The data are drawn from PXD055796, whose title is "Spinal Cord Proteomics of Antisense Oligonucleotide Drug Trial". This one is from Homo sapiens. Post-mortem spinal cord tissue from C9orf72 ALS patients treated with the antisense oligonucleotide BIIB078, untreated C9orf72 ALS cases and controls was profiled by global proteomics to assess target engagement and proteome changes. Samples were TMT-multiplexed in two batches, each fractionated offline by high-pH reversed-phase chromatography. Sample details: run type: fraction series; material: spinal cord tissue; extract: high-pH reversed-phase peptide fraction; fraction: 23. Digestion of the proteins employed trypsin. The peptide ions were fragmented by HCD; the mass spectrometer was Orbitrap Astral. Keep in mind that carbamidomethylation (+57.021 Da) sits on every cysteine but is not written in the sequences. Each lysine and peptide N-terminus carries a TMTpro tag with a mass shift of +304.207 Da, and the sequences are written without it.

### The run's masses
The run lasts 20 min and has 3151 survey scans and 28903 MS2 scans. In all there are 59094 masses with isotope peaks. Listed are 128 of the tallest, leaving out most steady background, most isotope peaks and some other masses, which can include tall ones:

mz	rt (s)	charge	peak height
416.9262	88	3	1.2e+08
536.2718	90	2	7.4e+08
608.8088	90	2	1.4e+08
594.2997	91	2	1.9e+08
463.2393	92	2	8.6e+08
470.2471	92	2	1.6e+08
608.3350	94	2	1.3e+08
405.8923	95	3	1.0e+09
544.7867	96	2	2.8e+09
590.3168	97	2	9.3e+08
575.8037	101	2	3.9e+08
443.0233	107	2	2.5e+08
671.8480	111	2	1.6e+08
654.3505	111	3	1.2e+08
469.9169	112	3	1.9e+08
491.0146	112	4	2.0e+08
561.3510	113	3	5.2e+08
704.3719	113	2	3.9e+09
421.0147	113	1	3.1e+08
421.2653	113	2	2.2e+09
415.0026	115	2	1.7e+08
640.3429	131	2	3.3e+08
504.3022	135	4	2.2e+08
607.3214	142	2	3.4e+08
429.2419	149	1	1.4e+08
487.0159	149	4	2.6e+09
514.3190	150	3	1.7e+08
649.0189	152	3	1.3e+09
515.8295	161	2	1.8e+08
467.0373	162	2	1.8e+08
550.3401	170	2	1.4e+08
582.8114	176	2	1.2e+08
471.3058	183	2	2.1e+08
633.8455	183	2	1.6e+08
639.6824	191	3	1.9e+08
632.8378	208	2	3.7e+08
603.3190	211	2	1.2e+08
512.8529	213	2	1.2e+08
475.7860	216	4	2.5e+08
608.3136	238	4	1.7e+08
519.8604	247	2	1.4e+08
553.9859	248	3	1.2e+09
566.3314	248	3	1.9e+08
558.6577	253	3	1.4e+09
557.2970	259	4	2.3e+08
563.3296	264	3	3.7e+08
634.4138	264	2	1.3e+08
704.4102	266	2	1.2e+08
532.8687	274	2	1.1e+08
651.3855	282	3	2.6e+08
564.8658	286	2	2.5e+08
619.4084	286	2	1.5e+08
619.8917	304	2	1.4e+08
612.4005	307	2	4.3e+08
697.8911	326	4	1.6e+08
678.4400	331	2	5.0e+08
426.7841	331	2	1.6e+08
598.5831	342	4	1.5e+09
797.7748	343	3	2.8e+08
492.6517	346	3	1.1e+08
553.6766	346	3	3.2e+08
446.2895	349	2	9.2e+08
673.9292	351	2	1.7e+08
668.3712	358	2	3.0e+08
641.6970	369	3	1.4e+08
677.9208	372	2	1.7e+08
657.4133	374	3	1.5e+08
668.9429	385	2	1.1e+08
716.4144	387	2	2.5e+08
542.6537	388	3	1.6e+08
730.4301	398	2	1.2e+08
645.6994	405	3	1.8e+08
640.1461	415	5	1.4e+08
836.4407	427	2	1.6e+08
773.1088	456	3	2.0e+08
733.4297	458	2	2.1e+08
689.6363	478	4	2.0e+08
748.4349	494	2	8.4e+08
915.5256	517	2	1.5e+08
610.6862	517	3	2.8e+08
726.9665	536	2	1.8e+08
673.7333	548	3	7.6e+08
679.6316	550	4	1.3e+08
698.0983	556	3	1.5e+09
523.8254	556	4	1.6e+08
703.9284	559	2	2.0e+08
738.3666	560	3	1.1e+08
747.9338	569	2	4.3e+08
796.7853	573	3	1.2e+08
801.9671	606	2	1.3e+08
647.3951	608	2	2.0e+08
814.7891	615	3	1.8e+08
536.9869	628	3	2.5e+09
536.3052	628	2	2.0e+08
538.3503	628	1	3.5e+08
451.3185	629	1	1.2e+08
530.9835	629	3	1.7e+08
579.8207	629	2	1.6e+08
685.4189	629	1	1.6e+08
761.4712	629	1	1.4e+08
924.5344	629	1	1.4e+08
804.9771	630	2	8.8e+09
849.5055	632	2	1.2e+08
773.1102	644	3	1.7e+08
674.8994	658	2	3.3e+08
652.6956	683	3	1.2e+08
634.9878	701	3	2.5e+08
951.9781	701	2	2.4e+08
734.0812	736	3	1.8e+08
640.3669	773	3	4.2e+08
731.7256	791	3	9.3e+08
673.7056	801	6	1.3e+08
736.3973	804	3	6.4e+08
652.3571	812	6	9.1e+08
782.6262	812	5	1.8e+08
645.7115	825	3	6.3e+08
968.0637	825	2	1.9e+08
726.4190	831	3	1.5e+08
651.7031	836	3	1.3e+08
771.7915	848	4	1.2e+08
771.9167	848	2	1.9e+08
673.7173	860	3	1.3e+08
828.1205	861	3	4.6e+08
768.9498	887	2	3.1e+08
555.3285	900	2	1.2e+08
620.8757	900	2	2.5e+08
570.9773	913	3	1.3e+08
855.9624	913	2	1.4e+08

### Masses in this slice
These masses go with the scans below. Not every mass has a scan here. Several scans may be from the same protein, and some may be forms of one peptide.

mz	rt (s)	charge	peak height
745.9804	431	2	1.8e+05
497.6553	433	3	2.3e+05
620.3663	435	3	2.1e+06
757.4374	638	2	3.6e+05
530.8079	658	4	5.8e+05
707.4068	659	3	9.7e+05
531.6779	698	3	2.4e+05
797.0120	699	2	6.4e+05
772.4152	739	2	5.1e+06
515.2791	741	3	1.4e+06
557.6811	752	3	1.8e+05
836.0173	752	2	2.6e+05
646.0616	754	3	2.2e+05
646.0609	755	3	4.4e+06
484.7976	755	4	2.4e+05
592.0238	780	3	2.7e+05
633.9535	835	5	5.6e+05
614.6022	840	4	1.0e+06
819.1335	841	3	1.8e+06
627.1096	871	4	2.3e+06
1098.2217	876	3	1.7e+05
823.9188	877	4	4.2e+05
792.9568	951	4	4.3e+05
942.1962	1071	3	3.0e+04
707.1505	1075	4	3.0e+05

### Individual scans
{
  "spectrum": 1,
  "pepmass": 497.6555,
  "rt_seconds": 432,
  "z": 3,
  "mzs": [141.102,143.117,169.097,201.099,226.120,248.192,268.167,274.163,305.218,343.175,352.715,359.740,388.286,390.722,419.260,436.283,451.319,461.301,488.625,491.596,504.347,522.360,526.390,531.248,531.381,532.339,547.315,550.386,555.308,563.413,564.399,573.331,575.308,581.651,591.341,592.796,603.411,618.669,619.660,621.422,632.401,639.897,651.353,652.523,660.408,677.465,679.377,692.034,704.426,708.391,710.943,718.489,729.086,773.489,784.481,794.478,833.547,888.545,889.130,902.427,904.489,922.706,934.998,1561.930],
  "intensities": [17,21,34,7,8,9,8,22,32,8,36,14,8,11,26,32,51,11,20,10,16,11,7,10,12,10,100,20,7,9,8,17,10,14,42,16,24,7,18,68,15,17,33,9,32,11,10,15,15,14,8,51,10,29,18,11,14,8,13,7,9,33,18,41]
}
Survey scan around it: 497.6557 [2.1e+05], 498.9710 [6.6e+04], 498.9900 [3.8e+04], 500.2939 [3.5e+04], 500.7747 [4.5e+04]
Suggested sequence: NQLLPAVK
Conf.: secure, 99%
Source protein: CCR4-NOT transcription complex subunit 10 (CNOT10, Q9H9A5)
Fragment assignments: 268.167 [int. PAV], 359.740 [y4++], 419.260 [b1], 451.319 [y1], 547.315 [b2], 550.386 [y2], 603.411 [y3-H2O], 621.422 [y3], 632.401 [a3], 660.408 [b3], 718.489 [y4], 773.489 [b4]

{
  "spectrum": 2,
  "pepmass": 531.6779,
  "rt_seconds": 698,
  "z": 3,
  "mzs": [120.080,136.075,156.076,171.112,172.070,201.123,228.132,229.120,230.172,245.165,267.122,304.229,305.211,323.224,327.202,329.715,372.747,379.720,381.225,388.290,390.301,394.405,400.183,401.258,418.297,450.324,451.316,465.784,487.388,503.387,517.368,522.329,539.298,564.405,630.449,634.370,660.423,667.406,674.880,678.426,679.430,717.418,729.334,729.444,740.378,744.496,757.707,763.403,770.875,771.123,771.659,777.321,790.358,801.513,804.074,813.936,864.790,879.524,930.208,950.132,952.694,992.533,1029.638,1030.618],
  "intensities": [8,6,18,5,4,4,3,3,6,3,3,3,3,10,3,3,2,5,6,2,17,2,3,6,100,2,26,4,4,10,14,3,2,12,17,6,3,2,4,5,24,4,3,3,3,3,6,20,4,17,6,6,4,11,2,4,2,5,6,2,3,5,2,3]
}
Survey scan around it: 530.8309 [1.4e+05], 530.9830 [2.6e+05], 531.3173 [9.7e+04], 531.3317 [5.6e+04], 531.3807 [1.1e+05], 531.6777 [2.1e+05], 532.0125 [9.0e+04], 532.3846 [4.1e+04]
Suggested sequence: IVLNGIDLK
Conf.: secure, 99%
Source protein: UDP-N-acetylglucosamine--peptide N-acetylglucosaminyltransferase 110 kDa subunit (OGT, O15294)
Fragment assignments: 171.112 [int. GI], 172.070 [int. NG], 201.123 [int. ID-CO], 228.132 [int. LN], 229.120 [int. ID], 305.211 [tag ion], 327.202 [int. VLN], 390.301 [a1], 400.183 [int. NGID], 418.297 [b1], 451.316 [y1], 517.368 [b2], 564.405 [y2], 630.449 [b3], 679.430 [y3], 744.496 [b4], 801.513 [b5], 1029.638 [b7]

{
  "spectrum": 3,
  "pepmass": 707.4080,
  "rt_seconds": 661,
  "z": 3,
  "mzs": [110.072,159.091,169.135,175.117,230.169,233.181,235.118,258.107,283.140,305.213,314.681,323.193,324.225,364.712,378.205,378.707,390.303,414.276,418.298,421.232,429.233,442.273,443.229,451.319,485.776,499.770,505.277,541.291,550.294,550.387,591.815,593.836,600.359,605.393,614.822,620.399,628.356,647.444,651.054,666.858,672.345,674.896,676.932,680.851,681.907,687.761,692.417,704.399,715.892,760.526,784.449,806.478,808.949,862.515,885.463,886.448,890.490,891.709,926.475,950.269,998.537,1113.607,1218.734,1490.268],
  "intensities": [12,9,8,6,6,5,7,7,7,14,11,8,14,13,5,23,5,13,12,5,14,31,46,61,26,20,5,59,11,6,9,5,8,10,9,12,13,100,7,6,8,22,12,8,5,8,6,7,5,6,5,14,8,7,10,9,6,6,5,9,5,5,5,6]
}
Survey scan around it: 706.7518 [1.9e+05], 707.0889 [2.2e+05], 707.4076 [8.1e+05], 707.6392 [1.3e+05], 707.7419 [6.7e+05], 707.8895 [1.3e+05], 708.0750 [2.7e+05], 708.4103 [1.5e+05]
Suggested sequence: HWQEITFNLPVK
Conf.: secure, 99%
Source protein: Dolichyl pyrophosphate Man9GlcNAc2 alpha-1,3-glucosyltransferase (ALG6, Q9Y672)
Fragment assignments: 110.072 [imm(H)], 159.091 [imm(W)], 258.107 [int. QE], 305.213 [tag ion], 314.681 [b2++], 324.225 [y3++], 378.707 [b3++], 414.276 [a1], 442.273 [b1], 443.229 [b4++], 451.319 [y1], 499.770 [b5++], 541.291 [b6-H2O++], 550.294 [b6++], 550.387 [y2], 600.359 [a2], 614.822 [b7-H2O++], 628.356 [b2], 647.444 [y3], 672.345 [b8-NH3++], 680.851 [b8++], 760.526 [y4], 885.463 [b4], 998.537 [b5], 1218.734 [y8-NH3]

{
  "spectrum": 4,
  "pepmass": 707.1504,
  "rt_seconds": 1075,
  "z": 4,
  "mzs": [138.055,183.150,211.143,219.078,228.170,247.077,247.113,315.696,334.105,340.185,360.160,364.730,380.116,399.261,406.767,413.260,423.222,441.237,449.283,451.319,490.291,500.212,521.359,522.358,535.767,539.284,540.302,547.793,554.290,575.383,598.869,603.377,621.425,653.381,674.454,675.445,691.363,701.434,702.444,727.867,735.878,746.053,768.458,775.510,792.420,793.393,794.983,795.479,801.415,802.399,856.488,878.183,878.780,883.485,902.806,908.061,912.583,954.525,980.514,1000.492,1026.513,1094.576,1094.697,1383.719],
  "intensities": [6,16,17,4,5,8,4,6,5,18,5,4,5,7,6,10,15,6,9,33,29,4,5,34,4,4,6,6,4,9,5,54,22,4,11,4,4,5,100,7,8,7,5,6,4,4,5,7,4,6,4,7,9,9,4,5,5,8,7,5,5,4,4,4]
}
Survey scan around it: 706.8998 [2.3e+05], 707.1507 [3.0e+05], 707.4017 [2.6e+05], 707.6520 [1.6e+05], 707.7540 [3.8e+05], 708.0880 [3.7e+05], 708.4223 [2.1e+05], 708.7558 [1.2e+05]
Suggested sequence: GQLVPLETVLDMLRDAM[Oxidation]VAK picked at isotope +2
Conf.: probable, 90%
Source protein: Adenylate kinase isoenzyme 1 (AK1, P00568)
Fragment assignments: 183.150 [int. PL-CO], 211.143 [int. PL], 219.078 [int. AM[Oxidation]], 247.113 [int. M[Oxidation]V], 334.105 [int. DAM[Oxidation]], 340.185 [int. PLE], 360.160 [int. LDM], 451.319 [y1], 490.291 [b2], 522.358 [y2], 540.302 [int. PLETV], 575.383 [a3], 603.377 [b3], 621.425 [y3], 653.381 [int. PLETVL], 674.454 [a4], 702.444 [b4], 768.458 [y4], 883.485 [y13-NH3++], 912.583 [b6], 954.525 [y6]

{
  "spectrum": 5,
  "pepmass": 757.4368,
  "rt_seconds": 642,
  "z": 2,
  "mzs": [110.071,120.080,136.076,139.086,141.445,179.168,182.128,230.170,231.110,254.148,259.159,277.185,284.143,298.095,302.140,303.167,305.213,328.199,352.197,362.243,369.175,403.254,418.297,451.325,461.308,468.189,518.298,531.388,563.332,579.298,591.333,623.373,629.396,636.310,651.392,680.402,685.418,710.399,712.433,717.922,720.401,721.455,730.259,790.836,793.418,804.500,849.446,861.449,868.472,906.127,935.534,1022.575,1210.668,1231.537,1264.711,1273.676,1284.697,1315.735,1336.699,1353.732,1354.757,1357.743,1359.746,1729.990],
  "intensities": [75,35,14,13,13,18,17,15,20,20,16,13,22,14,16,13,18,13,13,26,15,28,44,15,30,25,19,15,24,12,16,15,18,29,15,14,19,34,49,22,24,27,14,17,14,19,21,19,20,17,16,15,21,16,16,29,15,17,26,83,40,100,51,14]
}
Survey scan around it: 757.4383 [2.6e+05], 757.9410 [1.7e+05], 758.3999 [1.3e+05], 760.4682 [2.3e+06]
Suggested sequence: GVIFTEAFVAR
Conf.: probable, 90%
Source protein: E3 UFM1-protein ligase 1 (UFL1, O94874)
Fragment assignments: 120.080 [imm(F)], 305.213 [tag ion], 328.199 [y3-NH3], 362.243 [b1], 461.308 [b2], 563.332 [y5], 721.455 [b4], 793.418 [y7], 804.500 [b5-H2O], 1022.575 [b7]

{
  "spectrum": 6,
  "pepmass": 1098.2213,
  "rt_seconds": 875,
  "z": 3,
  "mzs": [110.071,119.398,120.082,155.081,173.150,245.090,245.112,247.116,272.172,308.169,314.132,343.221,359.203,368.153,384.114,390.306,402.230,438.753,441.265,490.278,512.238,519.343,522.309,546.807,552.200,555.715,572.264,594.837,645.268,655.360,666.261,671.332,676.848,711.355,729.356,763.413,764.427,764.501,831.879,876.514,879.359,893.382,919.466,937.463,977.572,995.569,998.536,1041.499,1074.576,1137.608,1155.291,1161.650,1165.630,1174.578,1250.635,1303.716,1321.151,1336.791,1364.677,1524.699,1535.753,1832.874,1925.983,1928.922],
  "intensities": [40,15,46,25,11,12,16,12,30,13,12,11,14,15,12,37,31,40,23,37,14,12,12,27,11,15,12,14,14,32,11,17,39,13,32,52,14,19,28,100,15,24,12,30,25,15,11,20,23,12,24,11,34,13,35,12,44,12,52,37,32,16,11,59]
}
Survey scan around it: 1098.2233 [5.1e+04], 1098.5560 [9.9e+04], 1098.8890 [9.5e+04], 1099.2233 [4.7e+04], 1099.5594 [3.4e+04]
Suggested sequence: LTEDLFNQVPGIHCNPLQGAMYAFPR
Conf.: probable, 90%
Source protein: Alanine aminotransferase 2 (GPT2, Q8TD30)
Fragment assignments: 110.071 [imm(H)], 120.082 [imm(F)], 272.172 [y2], 308.169 [int. GIH], 390.306 [a1], 490.278 [y4], 512.238 [y9-NH3++], 519.343 [b2], 763.413 [b4], 1137.608 [b7], 1250.635 [y11], 1364.677 [y12], 1524.699 [y13], 1928.922 [y17]

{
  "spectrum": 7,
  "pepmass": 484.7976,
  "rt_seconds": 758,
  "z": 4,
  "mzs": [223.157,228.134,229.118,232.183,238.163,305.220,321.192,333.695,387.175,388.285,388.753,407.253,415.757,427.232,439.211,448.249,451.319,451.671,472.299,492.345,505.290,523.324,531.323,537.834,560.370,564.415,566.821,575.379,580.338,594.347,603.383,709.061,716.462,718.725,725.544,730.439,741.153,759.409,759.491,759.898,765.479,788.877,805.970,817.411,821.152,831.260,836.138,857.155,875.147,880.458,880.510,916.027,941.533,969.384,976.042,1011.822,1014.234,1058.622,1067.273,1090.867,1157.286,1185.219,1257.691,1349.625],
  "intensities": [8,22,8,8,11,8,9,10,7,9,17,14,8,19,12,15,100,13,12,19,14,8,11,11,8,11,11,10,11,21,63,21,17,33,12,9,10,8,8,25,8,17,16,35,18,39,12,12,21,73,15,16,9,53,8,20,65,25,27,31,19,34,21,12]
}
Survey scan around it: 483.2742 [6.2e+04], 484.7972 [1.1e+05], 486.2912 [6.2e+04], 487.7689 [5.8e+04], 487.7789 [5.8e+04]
Suggested sequence: LGQLNIDISNIK
Conf.: secure, 99%
Source protein: Glycerol kinase (GK, P32189)
Fragment assignments: 451.319 [y1], 564.415 [y2], 575.379 [a3], 603.383 [b3], 716.462 [b4], 765.479 [y4], 1058.622 [b7]

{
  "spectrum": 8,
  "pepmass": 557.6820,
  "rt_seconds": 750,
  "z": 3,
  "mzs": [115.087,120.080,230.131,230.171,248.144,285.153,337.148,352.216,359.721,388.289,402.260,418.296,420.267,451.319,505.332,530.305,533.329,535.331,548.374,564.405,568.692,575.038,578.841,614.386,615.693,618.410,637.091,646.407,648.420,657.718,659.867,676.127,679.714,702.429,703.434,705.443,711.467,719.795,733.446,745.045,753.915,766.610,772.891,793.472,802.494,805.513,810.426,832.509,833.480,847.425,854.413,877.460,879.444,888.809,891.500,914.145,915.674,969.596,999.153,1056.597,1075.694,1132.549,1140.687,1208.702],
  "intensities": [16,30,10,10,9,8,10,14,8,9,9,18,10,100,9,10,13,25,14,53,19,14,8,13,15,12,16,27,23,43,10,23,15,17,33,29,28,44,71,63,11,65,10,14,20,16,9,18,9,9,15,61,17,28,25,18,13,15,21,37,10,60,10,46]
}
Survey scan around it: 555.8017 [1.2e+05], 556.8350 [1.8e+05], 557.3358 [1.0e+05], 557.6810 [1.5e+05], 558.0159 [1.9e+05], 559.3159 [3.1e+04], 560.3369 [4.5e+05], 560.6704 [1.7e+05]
Suggested sequence: LTVDVQFLK
Conf.: secure, 99%
Source protein: N-acylethanolamine-hydrolyzing acid amidase (NAAA, Q02083)
Fragment assignments: 120.080 [imm(F)], 418.296 [b1], 420.267 [y4++], 451.319 [y1], 564.405 [y2], 618.410 [b3], 705.443 [a4], 711.467 [y3], 733.446 [b4], 832.509 [b5]

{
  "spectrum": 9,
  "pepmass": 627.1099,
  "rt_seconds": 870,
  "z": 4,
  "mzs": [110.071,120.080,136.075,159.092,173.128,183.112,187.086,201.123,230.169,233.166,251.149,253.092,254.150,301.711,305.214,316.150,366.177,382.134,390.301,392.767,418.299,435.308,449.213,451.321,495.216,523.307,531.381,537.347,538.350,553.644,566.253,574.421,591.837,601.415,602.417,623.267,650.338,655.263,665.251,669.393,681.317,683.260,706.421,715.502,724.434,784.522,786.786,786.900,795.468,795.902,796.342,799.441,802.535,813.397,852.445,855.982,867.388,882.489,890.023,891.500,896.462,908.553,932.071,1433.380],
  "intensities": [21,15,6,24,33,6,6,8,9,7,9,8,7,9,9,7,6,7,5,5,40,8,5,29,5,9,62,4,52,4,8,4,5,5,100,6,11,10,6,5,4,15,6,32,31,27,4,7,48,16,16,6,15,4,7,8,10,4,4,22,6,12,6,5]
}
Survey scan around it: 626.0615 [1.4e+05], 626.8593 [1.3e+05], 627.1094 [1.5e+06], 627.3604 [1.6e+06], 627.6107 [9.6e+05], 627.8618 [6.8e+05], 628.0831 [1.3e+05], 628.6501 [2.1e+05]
Suggested sequence: LIALSIDSVEDHLAWSK
Conf.: secure, 99%
Source protein: Peroxiredoxin-6 (PRDX6, P30041)
Fragment assignments: 110.071 [imm(H)], 159.092 [imm(W)], 173.128 [int. LS-CO], 183.112 [int. LS-H2O], 201.123 [int. LS], 251.149 [int. HL], 253.092 [int. DH], 305.214 [tag ion], 316.150 [int. SID], 366.177 [int. DHL], 382.134 [int. EDH], 390.301 [a1], 418.299 [b1], 451.321 [y1], 495.216 [int. EDHL], 523.307 [y6++], 531.381 [b2], 538.350 [y2], 574.421 [a3], 602.417 [b3], 706.421 [y3-H2O], 715.502 [b4], 724.434 [y3], 784.522 [b5-H2O], 786.900 [y11-H2O++], 795.468 [y4], 795.902 [y11++], 799.441 [b12++], 802.535 [b5], 852.445 [y12++], 855.982 [b13++], 882.489 [b14-H2O++], 891.500 [b14++], 908.553 [y5]

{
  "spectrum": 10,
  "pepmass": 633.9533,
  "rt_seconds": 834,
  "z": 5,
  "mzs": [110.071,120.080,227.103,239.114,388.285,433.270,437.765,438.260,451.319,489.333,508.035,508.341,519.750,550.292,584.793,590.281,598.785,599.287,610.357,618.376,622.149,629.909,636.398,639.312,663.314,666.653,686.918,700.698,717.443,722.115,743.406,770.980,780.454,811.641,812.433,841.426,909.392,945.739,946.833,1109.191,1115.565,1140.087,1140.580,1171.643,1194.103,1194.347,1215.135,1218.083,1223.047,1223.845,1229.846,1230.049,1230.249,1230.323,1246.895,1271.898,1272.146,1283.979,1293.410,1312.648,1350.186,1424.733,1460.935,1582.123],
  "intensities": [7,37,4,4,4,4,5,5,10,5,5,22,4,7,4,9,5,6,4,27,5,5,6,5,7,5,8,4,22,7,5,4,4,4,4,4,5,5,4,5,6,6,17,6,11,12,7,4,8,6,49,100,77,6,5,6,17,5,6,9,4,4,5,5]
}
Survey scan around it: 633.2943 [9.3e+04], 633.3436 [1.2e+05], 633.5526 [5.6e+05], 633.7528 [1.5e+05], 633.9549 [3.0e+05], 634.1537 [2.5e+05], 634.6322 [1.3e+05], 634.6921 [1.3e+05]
Suggested sequence: ALEVFPEFAAAHSNLASVLQQQGK picked at isotope +2
Conf.: probable, 85%
Source protein: UDP-N-acetylglucosamine--peptide N-acetylglucosaminyltransferase 110 kDa subunit (OGT, O15294)
Fragment assignments: 110.071 [imm(H)], 120.080 [imm(F)], 451.319 [y1], 489.333 [b2], 508.341 [y2], 618.376 [b3], 636.398 [y3], 717.443 [b4], 1215.135 [y20-H2O++]

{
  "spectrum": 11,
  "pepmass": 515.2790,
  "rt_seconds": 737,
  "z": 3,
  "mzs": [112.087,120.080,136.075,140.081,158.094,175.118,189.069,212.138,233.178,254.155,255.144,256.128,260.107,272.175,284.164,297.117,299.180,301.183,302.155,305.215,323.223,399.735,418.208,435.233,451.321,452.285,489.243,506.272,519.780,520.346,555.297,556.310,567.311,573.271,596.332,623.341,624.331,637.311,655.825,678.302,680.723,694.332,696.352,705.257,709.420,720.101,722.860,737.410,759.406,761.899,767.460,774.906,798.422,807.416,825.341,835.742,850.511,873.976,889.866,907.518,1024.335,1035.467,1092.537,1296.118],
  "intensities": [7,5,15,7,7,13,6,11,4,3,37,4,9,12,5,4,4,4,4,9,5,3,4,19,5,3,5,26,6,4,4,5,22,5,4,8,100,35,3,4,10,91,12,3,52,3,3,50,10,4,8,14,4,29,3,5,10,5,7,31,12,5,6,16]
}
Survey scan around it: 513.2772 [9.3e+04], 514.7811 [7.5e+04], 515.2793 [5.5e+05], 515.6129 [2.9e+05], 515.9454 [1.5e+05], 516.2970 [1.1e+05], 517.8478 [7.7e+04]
Suggested sequence: FDGILGMAYPR
Conf.: secure, 99%
Source protein: Cathepsin D (CTSD, P07339)
Fragment assignments: 112.087 [imm(R-NH3)], 120.080 [imm(F)], 136.075 [imm(Y)], 158.094 [y1-NH3], 175.118 [y1], 189.069 [int. GM], 255.144 [y2-NH3], 260.107 [int. GMA], 272.175 [y2], 305.215 [tag ion], 418.208 [y3-NH3], 435.233 [y3], 452.285 [b1], 489.243 [y4-NH3], 506.272 [y4], 567.311 [b2], 596.332 [a3], 624.331 [b3], 637.311 [y5], 694.332 [y6], 709.420 [a4], 737.410 [b4], 807.416 [y7], 850.511 [b5], 907.518 [b6], 1092.537 [y10]

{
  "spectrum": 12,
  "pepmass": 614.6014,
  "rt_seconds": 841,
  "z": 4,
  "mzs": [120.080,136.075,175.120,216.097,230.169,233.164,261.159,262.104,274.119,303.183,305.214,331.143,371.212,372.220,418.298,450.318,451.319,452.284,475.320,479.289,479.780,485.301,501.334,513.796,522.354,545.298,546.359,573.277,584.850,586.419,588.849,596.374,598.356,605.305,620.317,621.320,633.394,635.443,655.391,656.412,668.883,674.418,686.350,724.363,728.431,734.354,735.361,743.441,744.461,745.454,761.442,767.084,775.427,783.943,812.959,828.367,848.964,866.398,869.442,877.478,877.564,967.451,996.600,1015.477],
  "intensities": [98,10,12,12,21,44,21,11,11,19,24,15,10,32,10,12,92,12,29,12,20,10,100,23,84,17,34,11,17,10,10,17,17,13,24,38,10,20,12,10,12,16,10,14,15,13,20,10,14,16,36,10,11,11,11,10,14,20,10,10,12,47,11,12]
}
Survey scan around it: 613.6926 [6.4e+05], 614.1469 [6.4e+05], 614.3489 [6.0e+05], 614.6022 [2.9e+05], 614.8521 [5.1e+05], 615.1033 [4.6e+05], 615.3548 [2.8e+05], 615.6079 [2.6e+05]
Suggested sequence: VAASQLTCLGCLELIAK
Conf.: secure, 99%
Source protein: UDP-N-acetylglucosamine--peptide N-acetylglucosaminyltransferase 110 kDa subunit (OGT, O15294)
Fragment assignments: 305.214 [tag ion], 331.143 [int. CLG], 451.319 [y1], 475.320 [b2], 522.354 [y2], 546.359 [b3], 633.394 [b4], 635.443 [y3], 743.441 [b5-H2O], 761.442 [b5], 877.564 [y5]

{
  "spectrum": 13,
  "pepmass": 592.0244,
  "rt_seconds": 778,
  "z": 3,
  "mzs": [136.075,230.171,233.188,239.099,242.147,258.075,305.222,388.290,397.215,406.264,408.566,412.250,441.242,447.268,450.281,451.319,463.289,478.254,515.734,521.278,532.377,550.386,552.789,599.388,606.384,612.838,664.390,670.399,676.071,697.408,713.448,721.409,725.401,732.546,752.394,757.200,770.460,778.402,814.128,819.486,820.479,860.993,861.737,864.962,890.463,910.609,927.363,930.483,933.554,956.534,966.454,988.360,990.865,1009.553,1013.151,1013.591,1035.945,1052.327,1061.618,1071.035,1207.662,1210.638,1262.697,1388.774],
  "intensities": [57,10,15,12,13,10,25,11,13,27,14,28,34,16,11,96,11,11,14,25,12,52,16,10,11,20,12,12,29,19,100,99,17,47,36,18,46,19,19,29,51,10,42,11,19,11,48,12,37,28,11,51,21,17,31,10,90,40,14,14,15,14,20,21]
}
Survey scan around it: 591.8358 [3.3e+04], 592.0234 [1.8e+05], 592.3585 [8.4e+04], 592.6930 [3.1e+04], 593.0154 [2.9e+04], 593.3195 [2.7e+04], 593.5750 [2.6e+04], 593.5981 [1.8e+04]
Suggested sequence: TLSDVLQYVK
Conf.: secure, 99%
Source protein: Isoform 2 of Mannan-binding lectin serine protease 1 (MASP1, P48740-2)
Fragment assignments: 136.075 [imm(Y)], 406.264 [b1], 451.319 [y1], 532.377 [y2-H2O], 550.386 [y2], 606.384 [b3], 713.448 [y3], 721.409 [b4], 820.479 [b5], 933.554 [b6], 1061.618 [b7], 1207.662 [b8-NH3]

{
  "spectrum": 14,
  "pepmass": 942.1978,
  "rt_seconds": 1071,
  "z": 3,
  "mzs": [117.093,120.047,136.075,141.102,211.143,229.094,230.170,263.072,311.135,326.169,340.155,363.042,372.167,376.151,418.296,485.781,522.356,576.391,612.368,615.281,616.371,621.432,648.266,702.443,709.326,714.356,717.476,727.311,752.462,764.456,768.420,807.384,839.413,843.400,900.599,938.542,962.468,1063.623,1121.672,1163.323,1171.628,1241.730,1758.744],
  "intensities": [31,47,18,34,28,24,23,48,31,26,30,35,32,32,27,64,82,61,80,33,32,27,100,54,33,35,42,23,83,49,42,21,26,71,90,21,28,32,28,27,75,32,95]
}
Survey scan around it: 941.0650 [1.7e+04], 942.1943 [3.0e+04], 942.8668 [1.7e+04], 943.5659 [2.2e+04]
Suggested sequence: GQLVPLETVLDM[Oxidation]LRDAMVAK picked at isotope +1
Conf.: uncertain, 55%
Source protein: Adenylate kinase isoenzyme 1 (AK1, P00568), if the peptide is right
Fragment assignments: 522.356 [y2], 621.432 [y3], 702.443 [b4], 752.462 [y4], 938.542 [y6], 1241.730 [b9]

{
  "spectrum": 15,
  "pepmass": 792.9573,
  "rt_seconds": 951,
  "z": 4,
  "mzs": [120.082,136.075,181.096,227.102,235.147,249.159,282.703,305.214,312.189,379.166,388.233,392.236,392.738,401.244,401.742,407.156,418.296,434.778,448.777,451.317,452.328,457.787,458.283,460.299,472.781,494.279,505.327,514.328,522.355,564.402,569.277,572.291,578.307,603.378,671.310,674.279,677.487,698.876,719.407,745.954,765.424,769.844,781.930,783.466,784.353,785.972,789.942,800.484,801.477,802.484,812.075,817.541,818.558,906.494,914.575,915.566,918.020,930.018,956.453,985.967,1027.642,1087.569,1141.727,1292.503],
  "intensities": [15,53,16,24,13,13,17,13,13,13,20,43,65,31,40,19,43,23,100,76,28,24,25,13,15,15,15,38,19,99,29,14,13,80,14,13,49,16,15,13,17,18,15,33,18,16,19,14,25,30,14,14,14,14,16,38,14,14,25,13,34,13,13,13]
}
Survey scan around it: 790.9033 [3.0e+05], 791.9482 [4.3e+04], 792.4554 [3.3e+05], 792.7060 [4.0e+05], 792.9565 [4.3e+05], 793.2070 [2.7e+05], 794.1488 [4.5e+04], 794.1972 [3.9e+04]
Suggested sequence: IGQPTLLLYVDAGPETMTQ[Deamidated]RLLK picked at isotope +2
Conf.: probable, 90%
Source protein: Adenylate kinase isoenzyme 1 (AK1, P00568)
Fragment assignments: 136.075 [imm(Y)], 282.703 [y2++], 305.214 [tag ion], 312.189 [int. PTL], 418.296 [b1], 451.317 [y1], 564.402 [y2], 603.378 [b3], 677.487 [y3], 783.466 [b5-H2O], 789.942 [y11++], 801.477 [b5], 802.484 [b5 13C], 1027.642 [b7]

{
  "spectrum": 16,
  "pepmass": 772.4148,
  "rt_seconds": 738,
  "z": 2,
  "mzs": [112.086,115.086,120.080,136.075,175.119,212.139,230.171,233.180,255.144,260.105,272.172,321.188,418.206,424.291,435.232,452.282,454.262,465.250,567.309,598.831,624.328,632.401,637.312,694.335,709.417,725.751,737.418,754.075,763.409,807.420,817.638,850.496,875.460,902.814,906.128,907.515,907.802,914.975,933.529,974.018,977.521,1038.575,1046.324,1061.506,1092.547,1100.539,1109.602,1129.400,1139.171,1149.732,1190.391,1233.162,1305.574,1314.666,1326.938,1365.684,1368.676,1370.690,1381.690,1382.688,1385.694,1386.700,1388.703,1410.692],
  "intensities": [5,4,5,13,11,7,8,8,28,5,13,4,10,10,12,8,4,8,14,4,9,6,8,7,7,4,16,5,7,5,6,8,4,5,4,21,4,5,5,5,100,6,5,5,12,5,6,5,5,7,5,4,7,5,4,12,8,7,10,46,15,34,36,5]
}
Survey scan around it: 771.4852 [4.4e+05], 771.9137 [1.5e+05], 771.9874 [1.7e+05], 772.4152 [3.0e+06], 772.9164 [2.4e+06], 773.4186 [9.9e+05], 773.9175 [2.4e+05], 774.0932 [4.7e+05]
The same neutral mass as scan 11, in a different charge state and at about the same time. Recurring here: that scan's b6, y1, y2, y3, y5, y6, y7 and y10.
Suggested sequence: FDGILGMAYPR
Conf.: secure, 99%
Source protein: Cathepsin D (CTSD, P07339)
Fragment assignments: 112.086 [imm(R-NH3)], 120.080 [imm(F)], 136.075 [imm(Y)], 175.119 [y1], 255.144 [y2-NH3], 260.105 [int. GMA], 272.172 [y2], 418.206 [y3-NH3], 424.291 [a1], 435.232 [y3], 452.282 [b1], 567.309 [b2], 624.328 [b3], 637.312 [y5], 694.335 [y6], 709.417 [a4], 737.418 [b4], 763.409 [prec-H2O++], 807.420 [y7], 850.496 [b5], 907.515 [b6], 977.521 [y9], 1038.575 [b7], 1092.547 [y10], 1109.602 [b8]

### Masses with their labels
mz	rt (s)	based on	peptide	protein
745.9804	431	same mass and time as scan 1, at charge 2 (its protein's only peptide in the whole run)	NQLLPAVK	CNOT10 (rests on one peptide)
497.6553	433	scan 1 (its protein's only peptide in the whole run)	NQLLPAVK	CNOT10 (rests on one peptide)
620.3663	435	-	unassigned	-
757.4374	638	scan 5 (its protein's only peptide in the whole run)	GVIFTEAFVAR	UFL1 (rests on one peptide)
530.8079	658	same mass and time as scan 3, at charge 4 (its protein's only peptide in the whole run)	HWQEITFNLPVK	ALG6 (rests on one peptide)
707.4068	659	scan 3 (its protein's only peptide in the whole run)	HWQEITFNLPVK	ALG6 (rests on one peptide)
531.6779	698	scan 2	IVLNGIDLK	OGT
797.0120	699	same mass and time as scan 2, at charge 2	IVLNGIDLK	OGT
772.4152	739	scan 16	FDGILGMAYPR	CTSD
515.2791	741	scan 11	FDGILGMAYPR	CTSD
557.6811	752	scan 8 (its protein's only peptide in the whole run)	LTVDVQFLK	NAAA (rests on one peptide)
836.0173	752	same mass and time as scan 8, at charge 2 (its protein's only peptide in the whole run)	LTVDVQFLK	NAAA (rests on one peptide)
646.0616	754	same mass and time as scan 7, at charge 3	LGQLNIDISNIK	GK
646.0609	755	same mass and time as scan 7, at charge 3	LGQLNIDISNIK	GK
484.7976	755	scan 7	LGQLNIDISNIK	GK
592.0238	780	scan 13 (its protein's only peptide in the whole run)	TLSDVLQYVK	MASP1 (rests on one peptide)
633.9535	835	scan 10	ALEVFPEFAAAHSNLASVLQQQGK picked at isotope +2	OGT
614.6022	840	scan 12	VAASQLTCLGCLELIAK	OGT
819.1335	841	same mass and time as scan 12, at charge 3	VAASQLTCLGCLELIAK	OGT
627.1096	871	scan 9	LIALSIDSVEDHLAWSK	PRDX6
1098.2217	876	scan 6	LTEDLFNQVPGIHCNPLQGAMYAFPR	GPT2
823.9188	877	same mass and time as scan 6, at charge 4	LTEDLFNQVPGIHCNPLQGAMYAFPR	GPT2
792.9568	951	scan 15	IGQPTLLLYVDAGPETMTQ[Deamidated]RLLK picked at isotope +2	AK1
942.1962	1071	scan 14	GQLVPLETVLDM[Oxidation]LRDAMVAK picked at isotope +1 (uncertain)	AK1, if the peptide is right
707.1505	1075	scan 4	GQLVPLETVLDMLRDAM[Oxidation]VAK picked at isotope +2	AK1

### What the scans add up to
- Scans 2, 10 and 12: 3 peptides of UDP-N-acetylglucosamine--peptide N-acetylglucosaminyltransferase 110 kDa subunit (OGT, O15294). These scans cover residues 353-376, 734-742 and 955-971 of its 1046 residues.
- Scans 4 and 15: 2 peptides of Adenylate kinase isoenzyme 1 (AK1, P00568). These scans cover residues 64-83 and 109-131 of its 194 residues. Scan 14 may belong here too.